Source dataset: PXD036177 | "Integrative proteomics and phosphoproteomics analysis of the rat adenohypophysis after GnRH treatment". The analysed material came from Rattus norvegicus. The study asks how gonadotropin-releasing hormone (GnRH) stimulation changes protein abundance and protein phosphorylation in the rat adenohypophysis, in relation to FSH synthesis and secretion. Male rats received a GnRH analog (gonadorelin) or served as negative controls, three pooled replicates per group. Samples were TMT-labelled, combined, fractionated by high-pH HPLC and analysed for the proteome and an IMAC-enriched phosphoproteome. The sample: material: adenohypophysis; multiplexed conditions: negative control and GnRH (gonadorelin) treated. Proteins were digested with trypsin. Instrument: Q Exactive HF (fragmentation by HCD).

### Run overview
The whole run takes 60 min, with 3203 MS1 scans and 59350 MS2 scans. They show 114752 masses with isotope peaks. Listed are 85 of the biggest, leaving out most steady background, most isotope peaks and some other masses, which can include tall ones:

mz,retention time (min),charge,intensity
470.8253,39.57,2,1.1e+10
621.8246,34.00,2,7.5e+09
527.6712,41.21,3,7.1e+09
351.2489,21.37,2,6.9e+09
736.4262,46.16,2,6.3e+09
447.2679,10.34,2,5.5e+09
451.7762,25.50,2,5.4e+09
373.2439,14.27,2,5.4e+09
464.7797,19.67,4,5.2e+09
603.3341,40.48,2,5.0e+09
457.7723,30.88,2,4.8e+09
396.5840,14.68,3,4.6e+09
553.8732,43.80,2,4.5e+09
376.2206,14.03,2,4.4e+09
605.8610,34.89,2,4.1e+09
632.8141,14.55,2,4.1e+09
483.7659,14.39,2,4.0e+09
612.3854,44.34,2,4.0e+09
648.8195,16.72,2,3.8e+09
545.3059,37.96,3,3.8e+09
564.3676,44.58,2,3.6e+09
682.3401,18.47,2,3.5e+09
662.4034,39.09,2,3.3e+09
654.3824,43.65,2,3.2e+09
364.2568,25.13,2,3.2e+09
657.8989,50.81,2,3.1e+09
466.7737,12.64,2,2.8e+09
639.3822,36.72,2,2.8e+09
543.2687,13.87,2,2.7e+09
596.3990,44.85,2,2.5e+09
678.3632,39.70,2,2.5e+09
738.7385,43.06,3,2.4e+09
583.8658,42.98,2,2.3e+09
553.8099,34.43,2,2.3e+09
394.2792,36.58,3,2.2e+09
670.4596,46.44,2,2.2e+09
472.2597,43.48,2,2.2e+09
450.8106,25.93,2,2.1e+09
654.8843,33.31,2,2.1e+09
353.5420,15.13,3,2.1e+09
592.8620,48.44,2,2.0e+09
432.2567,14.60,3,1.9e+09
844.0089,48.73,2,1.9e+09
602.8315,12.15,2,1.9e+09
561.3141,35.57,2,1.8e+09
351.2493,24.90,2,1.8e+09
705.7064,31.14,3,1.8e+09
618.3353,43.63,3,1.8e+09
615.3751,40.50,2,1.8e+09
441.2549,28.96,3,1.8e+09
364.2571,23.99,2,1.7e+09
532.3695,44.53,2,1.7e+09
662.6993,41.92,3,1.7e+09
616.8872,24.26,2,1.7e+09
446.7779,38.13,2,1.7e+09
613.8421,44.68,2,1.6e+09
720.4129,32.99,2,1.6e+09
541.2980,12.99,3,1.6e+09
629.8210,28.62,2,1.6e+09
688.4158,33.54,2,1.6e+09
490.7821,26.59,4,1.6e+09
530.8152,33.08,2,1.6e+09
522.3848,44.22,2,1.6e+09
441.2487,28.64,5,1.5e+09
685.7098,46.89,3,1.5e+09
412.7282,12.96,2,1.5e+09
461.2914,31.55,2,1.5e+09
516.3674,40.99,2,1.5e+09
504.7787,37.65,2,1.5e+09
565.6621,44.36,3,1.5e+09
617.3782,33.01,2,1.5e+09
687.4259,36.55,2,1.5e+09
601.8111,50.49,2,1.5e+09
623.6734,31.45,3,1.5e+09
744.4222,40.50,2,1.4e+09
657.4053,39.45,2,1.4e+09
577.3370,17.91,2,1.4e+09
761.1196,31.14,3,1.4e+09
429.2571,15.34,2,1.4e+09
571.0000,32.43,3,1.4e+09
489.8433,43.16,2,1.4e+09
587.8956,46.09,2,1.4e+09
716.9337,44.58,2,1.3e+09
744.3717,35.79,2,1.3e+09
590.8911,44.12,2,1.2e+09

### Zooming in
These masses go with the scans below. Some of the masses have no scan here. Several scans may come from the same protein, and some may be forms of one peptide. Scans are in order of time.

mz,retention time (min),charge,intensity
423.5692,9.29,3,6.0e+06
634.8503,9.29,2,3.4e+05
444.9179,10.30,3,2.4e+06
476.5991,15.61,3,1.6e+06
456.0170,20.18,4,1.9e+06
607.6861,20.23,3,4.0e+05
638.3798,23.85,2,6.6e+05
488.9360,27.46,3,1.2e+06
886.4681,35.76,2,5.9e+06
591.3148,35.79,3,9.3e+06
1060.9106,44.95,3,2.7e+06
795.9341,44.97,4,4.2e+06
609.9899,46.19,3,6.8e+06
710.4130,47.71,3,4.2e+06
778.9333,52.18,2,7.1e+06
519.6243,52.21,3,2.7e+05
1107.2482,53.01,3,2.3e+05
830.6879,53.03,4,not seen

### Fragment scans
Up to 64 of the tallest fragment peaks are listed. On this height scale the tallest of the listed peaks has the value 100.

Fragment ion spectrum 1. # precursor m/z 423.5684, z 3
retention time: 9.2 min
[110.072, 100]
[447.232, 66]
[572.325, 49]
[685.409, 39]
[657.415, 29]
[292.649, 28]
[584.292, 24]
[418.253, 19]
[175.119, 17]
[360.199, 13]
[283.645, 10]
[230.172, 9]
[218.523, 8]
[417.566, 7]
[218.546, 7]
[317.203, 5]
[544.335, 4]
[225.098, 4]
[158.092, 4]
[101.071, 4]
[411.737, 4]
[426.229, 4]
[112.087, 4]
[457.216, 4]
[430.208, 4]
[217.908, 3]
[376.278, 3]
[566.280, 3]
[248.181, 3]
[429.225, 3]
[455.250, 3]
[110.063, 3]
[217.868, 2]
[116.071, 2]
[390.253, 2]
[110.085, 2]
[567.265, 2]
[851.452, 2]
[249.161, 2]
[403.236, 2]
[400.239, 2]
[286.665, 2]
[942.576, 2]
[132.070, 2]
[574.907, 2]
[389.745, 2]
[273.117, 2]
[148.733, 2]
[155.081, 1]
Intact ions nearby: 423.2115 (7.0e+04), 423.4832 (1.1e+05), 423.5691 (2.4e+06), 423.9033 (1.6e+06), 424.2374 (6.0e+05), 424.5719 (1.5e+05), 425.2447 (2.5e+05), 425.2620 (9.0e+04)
First choice: (tmt)-STPGLHSGQR - 99%
From: Nesprin-2 (Syne2, A0A8I5ZNW6)
Peaks accounted for: imm(Q) (101.07); imm(H) (110.07); imm(R-NH3) (112.09); internal-PG (155.08); y1-NH3 (158.09); y1 (175.12); internal-HS (225.10); intact tag (230.17); y5-H2O^2+ (283.65); y5^2+ (292.65); b1 (317.20); y3 (360.20); a2 (390.25); b2-H2O (400.24); b6^2+ (411.74); prec-H2O^3+ (417.57); b2 (418.25); y8^2+ (426.23); y4-H2O (429.23); y4-NH3 (430.21); y4 (447.23); b7^2+ (455.25); a4 (544.34); y5-H2O (566.28); y5-NH3 (567.27); b4 (572.33); y5 (584.29); a5 (657.42); b5 (685.41); y8 (851.45)

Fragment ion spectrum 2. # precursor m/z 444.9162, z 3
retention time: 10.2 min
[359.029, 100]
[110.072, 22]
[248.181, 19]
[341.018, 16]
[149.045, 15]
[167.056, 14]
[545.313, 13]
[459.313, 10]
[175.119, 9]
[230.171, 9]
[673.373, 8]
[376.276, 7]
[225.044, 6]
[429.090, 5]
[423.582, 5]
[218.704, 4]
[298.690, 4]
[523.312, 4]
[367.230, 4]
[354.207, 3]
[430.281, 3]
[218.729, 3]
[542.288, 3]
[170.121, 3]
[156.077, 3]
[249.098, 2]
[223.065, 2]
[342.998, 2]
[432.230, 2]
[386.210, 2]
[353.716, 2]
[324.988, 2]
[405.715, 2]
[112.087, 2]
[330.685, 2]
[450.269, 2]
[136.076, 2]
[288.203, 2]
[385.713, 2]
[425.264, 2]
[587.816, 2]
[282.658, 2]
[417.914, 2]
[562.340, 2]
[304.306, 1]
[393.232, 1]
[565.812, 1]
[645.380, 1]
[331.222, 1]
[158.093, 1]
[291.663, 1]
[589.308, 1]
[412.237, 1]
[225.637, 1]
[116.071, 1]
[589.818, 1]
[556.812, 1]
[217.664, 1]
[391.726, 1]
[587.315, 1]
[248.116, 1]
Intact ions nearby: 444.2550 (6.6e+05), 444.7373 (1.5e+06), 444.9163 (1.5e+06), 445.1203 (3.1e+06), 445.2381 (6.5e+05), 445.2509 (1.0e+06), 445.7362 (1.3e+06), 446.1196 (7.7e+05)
First choice: (tmt)-TVDQHM(ox)K(tmt) - 99%
From: Glutamine-rich 1 (Qrich1, A0A8I6AW46)
Peaks accounted for: imm(H) (110.07); intact tag (230.17); y3-CH4SO^2+ (298.69); y3^2+ (330.69); b1 (331.22); y1 (376.28); y4-NH3^2+ (386.21); b5^2+ (405.72); prec-CH4SO^3+ (423.58); b2 (430.28); y2-CH4SO (459.31); y2 (523.31); b3 (545.31); a4 (645.38); b4 (673.37)

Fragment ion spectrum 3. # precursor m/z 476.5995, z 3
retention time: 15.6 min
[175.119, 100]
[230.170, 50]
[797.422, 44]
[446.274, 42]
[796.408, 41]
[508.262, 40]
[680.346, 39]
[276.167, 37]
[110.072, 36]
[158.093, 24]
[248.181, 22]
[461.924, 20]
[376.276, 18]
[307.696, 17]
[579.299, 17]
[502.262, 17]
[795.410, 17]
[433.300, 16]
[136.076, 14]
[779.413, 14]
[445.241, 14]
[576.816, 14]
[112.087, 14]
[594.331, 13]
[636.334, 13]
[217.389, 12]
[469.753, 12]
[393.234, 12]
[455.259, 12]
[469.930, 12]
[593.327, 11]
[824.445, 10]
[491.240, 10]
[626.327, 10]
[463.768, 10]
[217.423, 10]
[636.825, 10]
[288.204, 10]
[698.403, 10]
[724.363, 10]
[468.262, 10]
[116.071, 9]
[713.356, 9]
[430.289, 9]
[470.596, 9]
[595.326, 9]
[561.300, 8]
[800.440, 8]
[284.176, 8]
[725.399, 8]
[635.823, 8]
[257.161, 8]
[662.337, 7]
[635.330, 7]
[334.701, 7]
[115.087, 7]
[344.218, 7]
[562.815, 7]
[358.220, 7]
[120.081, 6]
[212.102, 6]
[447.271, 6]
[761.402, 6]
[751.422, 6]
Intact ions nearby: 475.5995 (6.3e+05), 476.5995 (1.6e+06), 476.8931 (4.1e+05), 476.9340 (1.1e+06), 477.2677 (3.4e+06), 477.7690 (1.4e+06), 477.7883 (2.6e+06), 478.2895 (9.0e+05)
First choice: (tmt)-LRDTPNPETR - 99%
From: Nesprin-2 (Syne2, A0A8I5ZNW6)
Peaks accounted for: imm(R-NH3) (112.09); y1-NH3 (158.09); y1 (175.12); intact tag (230.17); y2 (276.17); b3^2+ (307.70); b4^2+ (358.22); b6-NH3^2+ (455.26); b6^2+ (463.77); prec-H2O^3+ (470.60); y4 (502.26); b8^2+ (576.82); b4-NH3 (698.40); y6 (713.36)

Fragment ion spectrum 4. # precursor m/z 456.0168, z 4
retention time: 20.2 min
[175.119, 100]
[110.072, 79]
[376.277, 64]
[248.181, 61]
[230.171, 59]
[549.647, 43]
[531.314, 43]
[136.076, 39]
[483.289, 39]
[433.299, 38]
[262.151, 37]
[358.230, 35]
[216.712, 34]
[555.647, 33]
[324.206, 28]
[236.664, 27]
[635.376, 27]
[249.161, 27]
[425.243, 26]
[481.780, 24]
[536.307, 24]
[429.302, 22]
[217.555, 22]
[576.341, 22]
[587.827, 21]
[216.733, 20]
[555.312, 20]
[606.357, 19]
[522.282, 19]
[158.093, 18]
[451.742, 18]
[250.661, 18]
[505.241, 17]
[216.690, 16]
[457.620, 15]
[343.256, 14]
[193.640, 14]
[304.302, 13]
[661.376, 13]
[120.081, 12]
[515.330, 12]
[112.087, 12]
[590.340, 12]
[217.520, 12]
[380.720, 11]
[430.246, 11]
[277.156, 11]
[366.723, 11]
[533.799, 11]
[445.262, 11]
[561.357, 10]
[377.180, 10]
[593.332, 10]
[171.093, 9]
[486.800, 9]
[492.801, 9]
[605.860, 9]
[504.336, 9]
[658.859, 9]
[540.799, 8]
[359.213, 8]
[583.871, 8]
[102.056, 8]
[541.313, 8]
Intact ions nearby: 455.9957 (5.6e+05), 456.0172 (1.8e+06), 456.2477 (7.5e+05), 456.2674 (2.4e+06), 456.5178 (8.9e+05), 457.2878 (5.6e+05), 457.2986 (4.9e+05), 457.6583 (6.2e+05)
First choice: (tmt)-RNPYVLSDK(tmt)DR - 99%
From: Leucyl-cystinyl aminopeptidase (Lnpep, P97629)
Peaks accounted for: imm(R-NH3) (112.09); imm(Y) (136.08); y1-NH3 (158.09); y1 (175.12); b1^2+ (193.64); intact tag (230.17); b2^2+ (250.66); y3^2+ (324.21); b4^2+ (380.72); y6^2+ (481.78); b2-NH3 (483.29); b6^2+ (486.80); y7^2+ (531.31); b10^3+ (549.65); b8^2+ (587.83); y9^2+ (661.38)

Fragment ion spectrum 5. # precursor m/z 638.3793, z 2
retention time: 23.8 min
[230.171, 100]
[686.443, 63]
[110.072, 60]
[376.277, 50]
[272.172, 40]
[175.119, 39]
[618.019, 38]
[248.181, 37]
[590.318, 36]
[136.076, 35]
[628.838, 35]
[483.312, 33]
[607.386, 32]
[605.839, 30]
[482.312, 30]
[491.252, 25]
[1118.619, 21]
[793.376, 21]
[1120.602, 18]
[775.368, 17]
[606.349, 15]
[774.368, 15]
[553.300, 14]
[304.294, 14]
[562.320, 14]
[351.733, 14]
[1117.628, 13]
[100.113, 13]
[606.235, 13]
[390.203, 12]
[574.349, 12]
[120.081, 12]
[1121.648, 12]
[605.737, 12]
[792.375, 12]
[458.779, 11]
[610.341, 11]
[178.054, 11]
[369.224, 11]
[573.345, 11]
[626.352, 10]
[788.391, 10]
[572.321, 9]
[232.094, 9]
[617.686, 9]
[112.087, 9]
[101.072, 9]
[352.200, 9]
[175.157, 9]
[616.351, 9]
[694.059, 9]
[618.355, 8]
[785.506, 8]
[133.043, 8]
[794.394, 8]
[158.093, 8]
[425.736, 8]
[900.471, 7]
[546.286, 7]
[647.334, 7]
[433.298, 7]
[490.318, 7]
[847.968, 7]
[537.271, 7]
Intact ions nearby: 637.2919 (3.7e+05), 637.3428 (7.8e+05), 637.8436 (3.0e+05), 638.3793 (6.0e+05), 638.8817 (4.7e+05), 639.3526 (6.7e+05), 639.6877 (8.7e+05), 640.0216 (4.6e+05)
First choice: (tmt)-C(cam)TVPGGVK(tmt) - 50%
From: Nesprin-2 (Syne2, A0A8I5ZNW6), if the peptide is right
Peaks accounted for: imm(C(cam)) (133.04); intact tag (230.17); y1 (376.28); b1 (390.20); b2 (491.25); a3 (562.32); b3 (590.32); y5 (686.44); y6 (785.51)

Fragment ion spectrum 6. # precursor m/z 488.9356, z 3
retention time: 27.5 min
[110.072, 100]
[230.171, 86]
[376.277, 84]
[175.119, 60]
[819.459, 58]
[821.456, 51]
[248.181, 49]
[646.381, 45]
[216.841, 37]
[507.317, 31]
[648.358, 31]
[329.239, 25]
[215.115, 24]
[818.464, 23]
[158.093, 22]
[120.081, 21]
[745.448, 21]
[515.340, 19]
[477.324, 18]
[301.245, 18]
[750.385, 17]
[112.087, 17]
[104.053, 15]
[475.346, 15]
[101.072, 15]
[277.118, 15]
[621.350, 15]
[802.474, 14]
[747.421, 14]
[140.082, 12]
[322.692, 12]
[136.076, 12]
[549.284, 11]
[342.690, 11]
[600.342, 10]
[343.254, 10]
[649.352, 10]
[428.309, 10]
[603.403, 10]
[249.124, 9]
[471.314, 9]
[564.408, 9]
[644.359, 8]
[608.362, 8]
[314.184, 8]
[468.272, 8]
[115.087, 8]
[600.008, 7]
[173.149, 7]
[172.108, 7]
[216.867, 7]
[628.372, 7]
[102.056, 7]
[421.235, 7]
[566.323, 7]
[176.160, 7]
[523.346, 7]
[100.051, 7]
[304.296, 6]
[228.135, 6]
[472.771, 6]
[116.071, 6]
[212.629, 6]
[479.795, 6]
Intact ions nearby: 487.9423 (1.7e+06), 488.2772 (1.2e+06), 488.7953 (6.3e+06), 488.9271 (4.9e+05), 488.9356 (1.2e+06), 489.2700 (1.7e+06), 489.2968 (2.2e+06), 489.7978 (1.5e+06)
First choice: (tmt)-LYDEAHMK(tmt) - 99%
From: Nesprin-2 (Syne2, A0A8I5ZNW6)
Peaks accounted for: imm(E) (102.06); imm(M) (104.05); imm(H) (110.07); imm(Y) (136.08); intact tag (230.17); y3-NH3^2+ (314.18); y3^2+ (322.69); b1 (343.25); y1 (376.28); y2 (507.32); b3 (621.35); b4 (750.39)
Probably co-isolated: (tmt)-VVSMVGR, 2+, precursor 488.80. Ions: y1 (175.12); b2 (428.31); b3 (515.34); y5 (549.28); b4 (646.38); b5 (745.45); b6 (802.47)

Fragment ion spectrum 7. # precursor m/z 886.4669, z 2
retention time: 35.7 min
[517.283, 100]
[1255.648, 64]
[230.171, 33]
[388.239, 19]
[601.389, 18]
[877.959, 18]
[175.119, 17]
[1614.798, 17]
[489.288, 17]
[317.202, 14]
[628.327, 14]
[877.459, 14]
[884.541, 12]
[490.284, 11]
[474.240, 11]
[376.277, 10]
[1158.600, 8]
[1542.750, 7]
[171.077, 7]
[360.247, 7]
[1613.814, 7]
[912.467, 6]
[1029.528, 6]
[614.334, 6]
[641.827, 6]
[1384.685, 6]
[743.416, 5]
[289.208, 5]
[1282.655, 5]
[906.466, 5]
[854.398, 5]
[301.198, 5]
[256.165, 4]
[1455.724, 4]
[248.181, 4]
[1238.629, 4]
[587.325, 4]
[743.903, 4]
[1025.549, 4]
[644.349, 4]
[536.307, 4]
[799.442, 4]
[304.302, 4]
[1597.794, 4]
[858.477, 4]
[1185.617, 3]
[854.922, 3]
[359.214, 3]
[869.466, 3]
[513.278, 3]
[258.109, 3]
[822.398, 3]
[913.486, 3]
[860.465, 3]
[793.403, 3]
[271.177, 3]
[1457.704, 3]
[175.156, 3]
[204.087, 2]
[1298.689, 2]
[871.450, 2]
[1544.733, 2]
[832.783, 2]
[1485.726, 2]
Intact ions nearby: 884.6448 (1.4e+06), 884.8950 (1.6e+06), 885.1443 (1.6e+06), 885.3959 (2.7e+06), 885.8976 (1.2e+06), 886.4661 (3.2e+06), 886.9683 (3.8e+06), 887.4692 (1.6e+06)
First choice: (tmt)-SAEPPSNIQEMALR - 99%
From: Nesprin-2 (Syne2, A0A8I5ZNW6)
Peaks accounted for: y1 (175.12); intact tag (230.17); internal-QE (258.11); y2-NH3 (271.18); a1 (289.21); b1 (317.20); a2 (360.25); b2 (388.24); a3 (489.29); y4 (490.28); b3 (517.28); b4 (614.33); y11^2+ (628.33); y7 (860.47); prec-H2O^2+ (877.46); prec-NH3^2+ (877.96); b7 (912.47); b8 (1025.55); y10 (1158.60); y11-NH3 (1238.63); y11 (1255.65); b10 (1282.66); y12 (1384.69); y13 (1455.72); b13 (1597.79)

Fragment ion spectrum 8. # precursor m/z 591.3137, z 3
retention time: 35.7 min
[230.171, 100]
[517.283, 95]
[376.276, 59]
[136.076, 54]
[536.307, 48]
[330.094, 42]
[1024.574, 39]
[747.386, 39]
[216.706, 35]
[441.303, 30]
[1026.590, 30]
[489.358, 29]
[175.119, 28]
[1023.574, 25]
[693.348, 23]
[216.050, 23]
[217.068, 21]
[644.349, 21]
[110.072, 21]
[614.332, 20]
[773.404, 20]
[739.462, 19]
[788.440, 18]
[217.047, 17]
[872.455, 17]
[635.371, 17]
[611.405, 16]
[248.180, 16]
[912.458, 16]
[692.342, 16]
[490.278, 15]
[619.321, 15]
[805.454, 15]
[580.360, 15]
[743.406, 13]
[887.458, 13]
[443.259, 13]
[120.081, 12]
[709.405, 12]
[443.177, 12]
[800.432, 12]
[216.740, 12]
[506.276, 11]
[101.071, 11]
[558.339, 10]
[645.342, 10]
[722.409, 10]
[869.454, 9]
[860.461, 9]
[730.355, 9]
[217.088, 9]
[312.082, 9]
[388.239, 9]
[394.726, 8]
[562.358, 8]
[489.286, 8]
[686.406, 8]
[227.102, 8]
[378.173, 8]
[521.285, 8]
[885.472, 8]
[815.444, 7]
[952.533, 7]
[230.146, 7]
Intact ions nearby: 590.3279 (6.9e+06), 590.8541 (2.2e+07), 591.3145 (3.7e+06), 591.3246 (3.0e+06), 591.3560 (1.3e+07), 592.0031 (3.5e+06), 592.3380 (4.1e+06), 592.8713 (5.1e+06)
The same neutral mass as scan 7, in a different charge state and at about the same time. Shared peaks include scan 7's b2, b3, b4, b7, y1, y4 and y7.
First choice: (tmt)-SAEPPSNIQEMALR - 99%
From: Nesprin-2 (Syne2, A0A8I5ZNW6)
Peaks accounted for: imm(Q) (101.07); y1 (175.12); intact tag (230.17); b2 (388.24); a3 (489.29); y4 (490.28); b3 (517.28); b4 (614.33); y5 (619.32); y6-NH3 (730.36); y6 (747.39); y7 (860.46); b7 (912.46)

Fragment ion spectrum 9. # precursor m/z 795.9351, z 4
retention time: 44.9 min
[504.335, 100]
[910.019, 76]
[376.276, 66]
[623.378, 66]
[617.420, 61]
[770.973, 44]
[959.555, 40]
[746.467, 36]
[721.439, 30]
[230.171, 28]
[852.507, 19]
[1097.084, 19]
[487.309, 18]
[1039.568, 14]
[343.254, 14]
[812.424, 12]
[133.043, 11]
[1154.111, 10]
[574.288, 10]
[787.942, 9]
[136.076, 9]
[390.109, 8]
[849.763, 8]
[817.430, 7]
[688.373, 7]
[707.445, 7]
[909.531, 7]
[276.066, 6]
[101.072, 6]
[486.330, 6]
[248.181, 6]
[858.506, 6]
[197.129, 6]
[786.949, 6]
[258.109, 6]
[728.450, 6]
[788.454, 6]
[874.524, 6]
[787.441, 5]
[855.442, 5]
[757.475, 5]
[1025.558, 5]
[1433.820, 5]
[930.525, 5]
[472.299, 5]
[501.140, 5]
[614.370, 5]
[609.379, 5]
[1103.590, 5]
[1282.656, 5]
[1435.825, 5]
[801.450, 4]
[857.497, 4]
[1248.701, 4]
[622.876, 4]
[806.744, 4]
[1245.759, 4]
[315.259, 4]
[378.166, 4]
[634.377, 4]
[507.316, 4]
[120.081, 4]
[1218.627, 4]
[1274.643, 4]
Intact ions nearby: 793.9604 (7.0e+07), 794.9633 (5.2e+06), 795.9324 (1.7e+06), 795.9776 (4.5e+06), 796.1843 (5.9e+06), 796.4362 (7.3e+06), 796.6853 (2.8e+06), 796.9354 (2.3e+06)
First choice: (tmt)-IESELSK(tmt)PVVYDVC(cam)DNQEIQK(tmt) - 99%
From: Nesprin-2 (Syne2, A0A8I5ZNW6)
Peaks accounted for: imm(Q) (101.07); imm(C(cam)) (133.04); imm(Y) (136.08); internal-PV (197.13); intact tag (230.17); internal-QE (258.11); internal-C(cam)D (276.07); a1 (315.26); b1 (343.25); y1 (376.28); internal-VYD (378.17); internal-C(cam)DN (390.11); b2 (472.30); y2-NH3 (487.31); y2 (504.34); internal-PVVYD (574.29); b7-H2O^2+ (614.37); y3 (617.42); b7^2+ (623.38); b4 (688.37); b9^2+ (721.44); y4-H2O (728.45); y4 (746.47); b10^2+ (770.97); b11^2+ (852.51); y5-NH3 (857.50); y5 (874.52); b12^2+ (910.02); b13^2+ (959.56); b14^2+ (1039.57); b15^2+ (1097.08); y7 (1103.59); b16^2+ (1154.11); b7 (1245.76); b18^2+ (1282.66)

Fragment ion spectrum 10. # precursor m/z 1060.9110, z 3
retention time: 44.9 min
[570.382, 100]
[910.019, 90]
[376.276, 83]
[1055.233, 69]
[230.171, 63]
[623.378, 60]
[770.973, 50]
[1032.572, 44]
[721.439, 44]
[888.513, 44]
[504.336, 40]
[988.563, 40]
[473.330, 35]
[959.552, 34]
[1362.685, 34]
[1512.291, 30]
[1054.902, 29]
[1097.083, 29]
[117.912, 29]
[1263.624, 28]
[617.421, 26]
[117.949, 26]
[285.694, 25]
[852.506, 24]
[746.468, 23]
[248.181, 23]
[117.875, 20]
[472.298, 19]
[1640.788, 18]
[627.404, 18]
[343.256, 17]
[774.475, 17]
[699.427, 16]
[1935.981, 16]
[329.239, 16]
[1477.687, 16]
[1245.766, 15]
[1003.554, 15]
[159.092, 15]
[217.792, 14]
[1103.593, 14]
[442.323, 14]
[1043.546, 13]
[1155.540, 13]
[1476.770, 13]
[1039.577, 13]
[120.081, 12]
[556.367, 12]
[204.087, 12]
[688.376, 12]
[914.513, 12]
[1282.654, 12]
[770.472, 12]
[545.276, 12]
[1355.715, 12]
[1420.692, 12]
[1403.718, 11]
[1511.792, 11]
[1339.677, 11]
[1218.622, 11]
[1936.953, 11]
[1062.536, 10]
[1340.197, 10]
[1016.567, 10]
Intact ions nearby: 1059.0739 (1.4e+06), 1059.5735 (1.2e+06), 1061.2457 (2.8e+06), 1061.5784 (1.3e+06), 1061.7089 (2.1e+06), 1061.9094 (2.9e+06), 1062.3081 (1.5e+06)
Same neutral mass as scan 9, at another charge and at about the same time. Recurring here: that scan's b14^2+, b15^2+, b18^2+, y1, y2, y3, y4 and y7.
First choice: (tmt)-IESELSK(tmt)PVVYDVC(cam)DNQEIQK(tmt) - 99%
From: Nesprin-2 (Syne2, A0A8I5ZNW6)
Peaks accounted for: intact tag (230.17); b1 (343.26); y1 (376.28); b2 (472.30); y2 (504.34); y3 (617.42); b7^2+ (623.38); b4 (688.38); b9^2+ (721.44); y4 (746.47); b10^2+ (770.97); b11^2+ (852.51); b12^2+ (910.02); b13^2+ (959.55); y6 (988.56); b14^2+ (1039.58); prec-H2O^3+ (1054.90); prec-NH3^3+ (1055.23); b15^2+ (1097.08); y7 (1103.59); y8 (1263.62); b18^2+ (1282.65); y9 (1362.69); y11 (1640.79); y14 (1935.98)

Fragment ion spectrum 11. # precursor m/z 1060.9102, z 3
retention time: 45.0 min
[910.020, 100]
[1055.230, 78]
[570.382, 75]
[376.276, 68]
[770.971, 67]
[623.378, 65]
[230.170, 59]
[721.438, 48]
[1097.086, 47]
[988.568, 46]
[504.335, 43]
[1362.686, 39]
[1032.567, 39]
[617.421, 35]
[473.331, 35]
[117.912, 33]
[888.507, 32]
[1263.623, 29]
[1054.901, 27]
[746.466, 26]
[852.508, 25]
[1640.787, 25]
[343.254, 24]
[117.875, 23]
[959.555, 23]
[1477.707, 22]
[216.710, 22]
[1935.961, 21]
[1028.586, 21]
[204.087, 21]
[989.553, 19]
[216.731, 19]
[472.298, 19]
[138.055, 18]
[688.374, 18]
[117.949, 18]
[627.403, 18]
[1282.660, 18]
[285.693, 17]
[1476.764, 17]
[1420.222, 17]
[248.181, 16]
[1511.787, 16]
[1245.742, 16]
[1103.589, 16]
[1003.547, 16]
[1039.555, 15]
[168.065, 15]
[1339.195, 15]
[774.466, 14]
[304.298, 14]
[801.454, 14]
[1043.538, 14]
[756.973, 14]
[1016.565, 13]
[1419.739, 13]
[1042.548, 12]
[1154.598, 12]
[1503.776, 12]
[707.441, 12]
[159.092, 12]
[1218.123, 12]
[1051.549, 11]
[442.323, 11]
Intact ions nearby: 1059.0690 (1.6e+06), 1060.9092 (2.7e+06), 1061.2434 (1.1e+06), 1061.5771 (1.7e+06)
Same precursor as scan 10 and at about the same time. Shared peaks include that scan's y3, y4, y6, y7, y8, y9, y11 and y14.
First choice: (tmt)-IESELSK(tmt)PVVYDVC(cam)DNQEIQK(tmt) - 99%
From: Nesprin-2 (Syne2, A0A8I5ZNW6)
Peaks accounted for: intact tag (230.17); b1 (343.25); y1 (376.28); b2 (472.30); y2 (504.34); y3 (617.42); b7^2+ (623.38); b4 (688.37); b9^2+ (721.44); y4 (746.47); b10^2+ (770.97); b5 (801.45); b11^2+ (852.51); b12^2+ (910.02); b13^2+ (959.56); y6 (988.57); b14^2+ (1039.56); prec-H2O^3+ (1054.90); prec-NH3^3+ (1055.23); b15^2+ (1097.09); y7 (1103.59); b17^2+ (1218.12); b7 (1245.74); y8 (1263.62); b18^2+ (1282.66); b19^2+ (1339.20); y9 (1362.69); y20^2+ (1419.74); y10 (1477.71); y11 (1640.79); y14 (1935.96)

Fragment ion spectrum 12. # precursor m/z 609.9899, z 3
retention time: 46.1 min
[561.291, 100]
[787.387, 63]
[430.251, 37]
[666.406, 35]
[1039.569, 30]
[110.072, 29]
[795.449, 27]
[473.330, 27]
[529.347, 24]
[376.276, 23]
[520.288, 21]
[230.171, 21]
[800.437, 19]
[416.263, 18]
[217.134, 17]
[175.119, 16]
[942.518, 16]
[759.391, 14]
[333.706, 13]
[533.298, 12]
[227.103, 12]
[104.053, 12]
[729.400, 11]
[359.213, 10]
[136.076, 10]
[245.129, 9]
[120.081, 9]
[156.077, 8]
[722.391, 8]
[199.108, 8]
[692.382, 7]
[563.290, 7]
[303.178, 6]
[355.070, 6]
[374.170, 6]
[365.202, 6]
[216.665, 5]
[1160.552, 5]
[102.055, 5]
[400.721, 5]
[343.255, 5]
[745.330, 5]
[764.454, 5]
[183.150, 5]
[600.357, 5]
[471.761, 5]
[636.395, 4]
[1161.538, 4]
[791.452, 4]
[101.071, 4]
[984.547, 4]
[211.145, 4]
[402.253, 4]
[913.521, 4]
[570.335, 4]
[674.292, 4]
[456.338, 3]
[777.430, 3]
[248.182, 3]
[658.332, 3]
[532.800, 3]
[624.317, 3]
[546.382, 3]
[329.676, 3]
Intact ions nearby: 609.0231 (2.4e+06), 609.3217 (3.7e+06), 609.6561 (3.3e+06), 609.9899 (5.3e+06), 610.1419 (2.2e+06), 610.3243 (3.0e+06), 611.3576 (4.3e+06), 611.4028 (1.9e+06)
First choice: (tmt)-EIQEAIAVANATTMH - 90%
From: Glutamine-rich 1 (Qrich1, A0A8I6AW46)
Peaks accounted for: imm(Q) (101.07); imm(E) (102.06); imm(M) (104.05); imm(H) (110.07); y1 (156.08); intact tag (230.17); b1 (359.21); b3 (600.36); y6 (674.29); b4 (729.40); y7 (745.33); b5 (800.44); b6 (913.52)
Probably co-isolated: (tmt)-EAMPEPFEHLLQR, 3+, precursor 609.32. Ions: y1 (175.12); y2 (303.18); y3 (416.26); b2 (430.25); y4 (529.35); b3 (561.29); y5 (666.41); b5 (787.39); y6 (795.45); y7 (942.52); y8 (1039.57); b8 (1160.55)

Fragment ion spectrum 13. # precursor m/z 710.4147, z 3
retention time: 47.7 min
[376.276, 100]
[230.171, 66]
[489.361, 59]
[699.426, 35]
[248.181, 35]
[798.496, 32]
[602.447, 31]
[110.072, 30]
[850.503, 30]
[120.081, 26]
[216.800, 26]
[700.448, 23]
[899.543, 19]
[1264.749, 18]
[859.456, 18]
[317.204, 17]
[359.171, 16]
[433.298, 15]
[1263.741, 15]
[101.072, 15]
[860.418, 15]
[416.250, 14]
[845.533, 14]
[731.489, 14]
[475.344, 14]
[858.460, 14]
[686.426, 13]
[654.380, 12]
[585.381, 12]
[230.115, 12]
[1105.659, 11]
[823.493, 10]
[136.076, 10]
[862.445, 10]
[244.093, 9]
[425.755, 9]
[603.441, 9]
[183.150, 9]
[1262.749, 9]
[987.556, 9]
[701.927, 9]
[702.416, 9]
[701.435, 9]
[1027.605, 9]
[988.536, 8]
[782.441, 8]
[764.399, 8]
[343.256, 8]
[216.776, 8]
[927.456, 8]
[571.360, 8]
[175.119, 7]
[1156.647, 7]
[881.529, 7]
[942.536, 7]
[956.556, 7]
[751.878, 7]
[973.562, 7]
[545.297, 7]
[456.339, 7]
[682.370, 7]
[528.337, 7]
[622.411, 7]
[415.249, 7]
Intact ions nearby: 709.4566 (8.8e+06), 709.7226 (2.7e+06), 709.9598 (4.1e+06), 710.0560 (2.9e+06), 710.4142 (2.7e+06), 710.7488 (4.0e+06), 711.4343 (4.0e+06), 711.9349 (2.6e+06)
First choice: (tmt)-LLENVTQEQNELLK(tmt) - 99%
From: Nesprin-2 (Syne2, A0A8I5ZNW6)
Peaks accounted for: imm(Q) (101.07); intact tag (230.17); b1 (343.26); y1 (376.28); b2 (456.34); y2 (489.36); b3 (585.38); y3 (602.45); b4 (699.43); y4 (731.49); b5 (798.50); y5 (845.53); b6-H2O (881.53); b6 (899.54); b7 (1027.61); b8 (1156.65)

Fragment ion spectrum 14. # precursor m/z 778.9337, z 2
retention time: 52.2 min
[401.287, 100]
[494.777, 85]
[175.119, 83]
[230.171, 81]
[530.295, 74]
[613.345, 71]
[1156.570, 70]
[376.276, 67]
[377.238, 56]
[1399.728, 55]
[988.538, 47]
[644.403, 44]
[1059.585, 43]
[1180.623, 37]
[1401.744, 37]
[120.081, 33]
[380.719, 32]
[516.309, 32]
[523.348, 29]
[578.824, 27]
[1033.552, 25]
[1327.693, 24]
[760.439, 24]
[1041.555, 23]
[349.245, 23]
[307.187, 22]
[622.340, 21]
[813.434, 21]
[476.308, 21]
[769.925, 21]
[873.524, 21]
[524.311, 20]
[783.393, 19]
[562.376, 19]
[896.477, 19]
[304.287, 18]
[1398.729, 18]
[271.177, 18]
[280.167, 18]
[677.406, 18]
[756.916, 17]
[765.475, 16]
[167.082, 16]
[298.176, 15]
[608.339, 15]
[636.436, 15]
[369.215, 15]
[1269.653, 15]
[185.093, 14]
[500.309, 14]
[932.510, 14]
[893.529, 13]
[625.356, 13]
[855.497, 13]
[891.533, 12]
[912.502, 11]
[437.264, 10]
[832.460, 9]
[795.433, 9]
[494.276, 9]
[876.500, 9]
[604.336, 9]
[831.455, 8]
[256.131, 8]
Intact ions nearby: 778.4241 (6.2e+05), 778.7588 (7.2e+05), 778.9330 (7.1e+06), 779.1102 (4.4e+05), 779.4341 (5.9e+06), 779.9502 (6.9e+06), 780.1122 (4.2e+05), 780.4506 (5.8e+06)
First choice: (tmt)-FFTTSVEDLLR - 99%
From: Nesprin-2 (Syne2, A0A8I5ZNW6)
Peaks accounted for: imm(F) (120.08); y1 (175.12); intact tag (230.17); y2-NH3 (271.18); a1 (349.25); b1 (377.24); y3 (401.29); y4 (516.31); b2 (524.31); b3 (625.36); prec-H2O^2+ (769.93); b5-H2O (795.43); b5 (813.43); y7 (831.46); b6 (912.50); y8 (932.51); y9 (1033.55); b7 (1041.56); b8 (1156.57); y10 (1180.62); b9 (1269.65)

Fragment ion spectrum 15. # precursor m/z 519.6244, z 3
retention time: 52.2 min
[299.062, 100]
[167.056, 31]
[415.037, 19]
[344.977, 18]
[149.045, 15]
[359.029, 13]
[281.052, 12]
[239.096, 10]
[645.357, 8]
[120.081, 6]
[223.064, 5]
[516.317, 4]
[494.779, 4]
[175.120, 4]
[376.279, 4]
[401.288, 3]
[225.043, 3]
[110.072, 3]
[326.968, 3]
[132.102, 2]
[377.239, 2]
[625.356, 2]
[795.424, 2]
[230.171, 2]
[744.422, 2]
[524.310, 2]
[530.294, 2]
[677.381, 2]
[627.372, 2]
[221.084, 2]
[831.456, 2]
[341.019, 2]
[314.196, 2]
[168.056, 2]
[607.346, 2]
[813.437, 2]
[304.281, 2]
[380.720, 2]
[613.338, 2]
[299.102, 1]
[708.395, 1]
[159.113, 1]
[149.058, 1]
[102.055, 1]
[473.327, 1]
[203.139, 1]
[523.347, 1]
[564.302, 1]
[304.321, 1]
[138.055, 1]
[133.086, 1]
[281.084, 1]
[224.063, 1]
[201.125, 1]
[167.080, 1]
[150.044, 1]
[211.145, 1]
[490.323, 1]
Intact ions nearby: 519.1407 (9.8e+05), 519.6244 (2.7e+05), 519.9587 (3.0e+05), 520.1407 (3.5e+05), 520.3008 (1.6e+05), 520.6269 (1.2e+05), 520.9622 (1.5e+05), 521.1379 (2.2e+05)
The same neutral mass as scan 14, in a different charge state and at about the same time. The peaks in common include that scan's b1, b2, b3, b5, y1, y3, y4 and y7.
First choice: (tmt)-FFTTSVEDLLR - 90%
From: Nesprin-2 (Syne2, A0A8I5ZNW6)
Peaks accounted for: imm(E) (102.06); imm(F) (120.08); y1 (175.12); intact tag (230.17); b1 (377.24); y3 (401.29); y4 (516.32); b2 (524.31); b3-H2O (607.35); b3 (625.36); y5 (645.36); b4-H2O (708.40); y6 (744.42); b5-H2O (795.42); b5 (813.44); y7 (831.46)

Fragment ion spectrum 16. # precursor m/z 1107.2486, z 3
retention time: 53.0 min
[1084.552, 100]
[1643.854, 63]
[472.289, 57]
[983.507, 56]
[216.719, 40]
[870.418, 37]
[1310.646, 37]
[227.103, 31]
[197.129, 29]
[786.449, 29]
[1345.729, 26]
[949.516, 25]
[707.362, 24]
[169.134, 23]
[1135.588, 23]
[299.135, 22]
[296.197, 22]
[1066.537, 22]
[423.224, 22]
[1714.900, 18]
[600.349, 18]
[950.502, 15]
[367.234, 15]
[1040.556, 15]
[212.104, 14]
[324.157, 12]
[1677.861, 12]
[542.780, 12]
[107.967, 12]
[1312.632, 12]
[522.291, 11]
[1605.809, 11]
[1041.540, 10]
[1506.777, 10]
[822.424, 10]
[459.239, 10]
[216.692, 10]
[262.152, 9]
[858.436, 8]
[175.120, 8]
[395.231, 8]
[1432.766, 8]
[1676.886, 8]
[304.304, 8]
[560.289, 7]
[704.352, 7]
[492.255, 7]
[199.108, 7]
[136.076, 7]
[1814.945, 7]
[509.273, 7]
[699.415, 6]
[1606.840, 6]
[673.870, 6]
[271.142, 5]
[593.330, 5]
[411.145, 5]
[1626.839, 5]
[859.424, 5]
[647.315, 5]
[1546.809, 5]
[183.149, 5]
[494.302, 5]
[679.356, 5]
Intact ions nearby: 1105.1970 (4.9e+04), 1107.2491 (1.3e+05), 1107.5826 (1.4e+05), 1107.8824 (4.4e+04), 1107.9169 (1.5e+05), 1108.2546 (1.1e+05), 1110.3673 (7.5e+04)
First choice: (tmt)-NDTFYLTPEPVVAPNSPIWYSVQPISR - 99%
From: Glutamine-rich 1 (Qrich1, A0A8I6AW46)
Peaks accounted for: imm(Y) (136.08); internal-PV-CO (169.13); y1 (175.12); internal-PV (197.13); internal-TP (199.11); internal-PN (212.10); internal-PE (227.10); y2 (262.15); internal-PVV (296.20); internal-PNS (299.14); internal-PEP (324.16); internal-PVVA (367.23); internal-PEPV (423.22); b2 (459.24); y4 (472.29); internal-PNSPI (509.27); internal-PEPVV (522.29); b3 (560.29); internal-PEPVVA (593.33); y5 (600.35); internal-PIWYS (647.32); y6 (699.42); b4 (707.36); y7 (786.45); y14^2+ (822.42); b5 (870.42); y8 (949.52); b6 (983.51); b7-H2O (1066.54); b7 (1084.55); y9 (1135.59); b9 (1310.65); y11 (1345.73); y12 (1432.77); b11 (1506.78); y13 (1546.81); y14-NH3 (1626.84); y14 (1643.85); b13 (1676.89); y15 (1714.90)

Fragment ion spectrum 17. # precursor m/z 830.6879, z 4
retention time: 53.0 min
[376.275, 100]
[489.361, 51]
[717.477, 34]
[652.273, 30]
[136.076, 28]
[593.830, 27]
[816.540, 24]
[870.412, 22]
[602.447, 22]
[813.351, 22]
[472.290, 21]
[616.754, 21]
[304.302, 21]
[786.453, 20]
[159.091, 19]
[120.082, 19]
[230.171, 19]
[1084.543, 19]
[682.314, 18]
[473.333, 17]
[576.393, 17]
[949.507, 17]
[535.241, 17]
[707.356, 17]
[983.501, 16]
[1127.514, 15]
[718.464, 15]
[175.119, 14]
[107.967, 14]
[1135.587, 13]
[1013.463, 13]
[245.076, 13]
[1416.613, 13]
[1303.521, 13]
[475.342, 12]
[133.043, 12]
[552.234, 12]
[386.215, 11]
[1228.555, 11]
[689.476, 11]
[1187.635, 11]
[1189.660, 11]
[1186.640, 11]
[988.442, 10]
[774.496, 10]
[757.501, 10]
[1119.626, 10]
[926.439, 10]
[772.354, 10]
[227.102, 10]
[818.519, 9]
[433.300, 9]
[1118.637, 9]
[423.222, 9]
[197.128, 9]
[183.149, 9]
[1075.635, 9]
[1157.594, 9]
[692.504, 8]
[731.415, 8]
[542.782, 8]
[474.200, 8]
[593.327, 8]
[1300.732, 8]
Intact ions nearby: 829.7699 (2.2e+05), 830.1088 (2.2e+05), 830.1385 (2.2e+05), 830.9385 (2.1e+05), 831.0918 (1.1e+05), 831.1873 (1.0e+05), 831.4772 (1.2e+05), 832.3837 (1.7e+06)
Same neutral mass as scan 16, at another charge and at about the same time. Recurring here: that scan's b5, b6, b7, y1, y4, y7, y8 and y9.
First choice: (tmt)-NDTFYLTPEPVVAPNSPIWYSVQPISR - 90%
From: Glutamine-rich 1 (Qrich1, A0A8I6AW46)
Peaks accounted for: imm(F) (120.08); imm(Y) (136.08); imm(W) (159.09); y1 (175.12); intact tag (230.17); internal-PEPV (423.22); y4 (472.29); internal-PEPVVA (593.33); b4 (707.36); y7 (786.45); b5 (870.41); y8 (949.51); b6 (983.50); b7 (1084.54); y9 (1135.59)
Probably co-isolated: (tmt)-LISLTDENALAGNEELTVK(tmt), 3+, precursor 830.14. Ions: y1 (376.28); y2 (475.34); y3 (576.39); y4 (689.48); b5 (757.50); y5 (818.52); y9 (1189.66)

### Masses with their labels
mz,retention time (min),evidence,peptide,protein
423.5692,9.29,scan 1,(tmt)-STPGLHSGQR,Syne2
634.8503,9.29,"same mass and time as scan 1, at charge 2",(tmt)-STPGLHSGQR,Syne2
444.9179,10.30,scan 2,(tmt)-TVDQHM(ox)K(tmt),Qrich1
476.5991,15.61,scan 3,(tmt)-LRDTPNPETR,Syne2
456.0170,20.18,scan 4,(tmt)-RNPYVLSDK(tmt)DR,Lnpep
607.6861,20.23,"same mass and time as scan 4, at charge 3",(tmt)-RNPYVLSDK(tmt)DR,Lnpep
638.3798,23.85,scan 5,(tmt)-C(cam)TVPGGVK(tmt) (only a guess),"Syne2, if the peptide is right"
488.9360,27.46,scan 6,(tmt)-LYDEAHMK(tmt),Syne2
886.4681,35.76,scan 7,(tmt)-SAEPPSNIQEMALR,Syne2
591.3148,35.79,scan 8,(tmt)-SAEPPSNIQEMALR,Syne2
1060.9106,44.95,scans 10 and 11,(tmt)-IESELSK(tmt)PVVYDVC(cam)DNQEIQK(tmt),Syne2
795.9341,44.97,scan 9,(tmt)-IESELSK(tmt)PVVYDVC(cam)DNQEIQK(tmt),Syne2
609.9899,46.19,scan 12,(tmt)-EIQEAIAVANATTMH,Qrich1
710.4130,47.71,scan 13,(tmt)-LLENVTQEQNELLK(tmt),Syne2
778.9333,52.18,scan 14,(tmt)-FFTTSVEDLLR,Syne2
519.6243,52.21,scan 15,(tmt)-FFTTSVEDLLR,Syne2
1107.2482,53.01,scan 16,(tmt)-NDTFYLTPEPVVAPNSPIWYSVQPISR,Qrich1
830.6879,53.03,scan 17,(tmt)-NDTFYLTPEPVVAPNSPIWYSVQPISR,Qrich1

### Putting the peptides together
- Scans 1, 3, 6, 7, 8, 9, 10, 11, 13, 14 and 15: 7 peptides of Nesprin-2 (Syne2, A0A8I5ZNW6). These scans cover residues 3983-3996, 5283-5290, 5461-5470, 5702-5712, 5766-5775, 6039-6059 and 6599-6612 of its 6900 residues. Scan 5 may belong here too.
- Scans 2, 12, 16 and 17: 3 peptides of Glutamine-rich 1 (Qrich1, A0A8I6AW46). These scans cover residues 639-645, 722-748 and 763-777 of its 777 residues.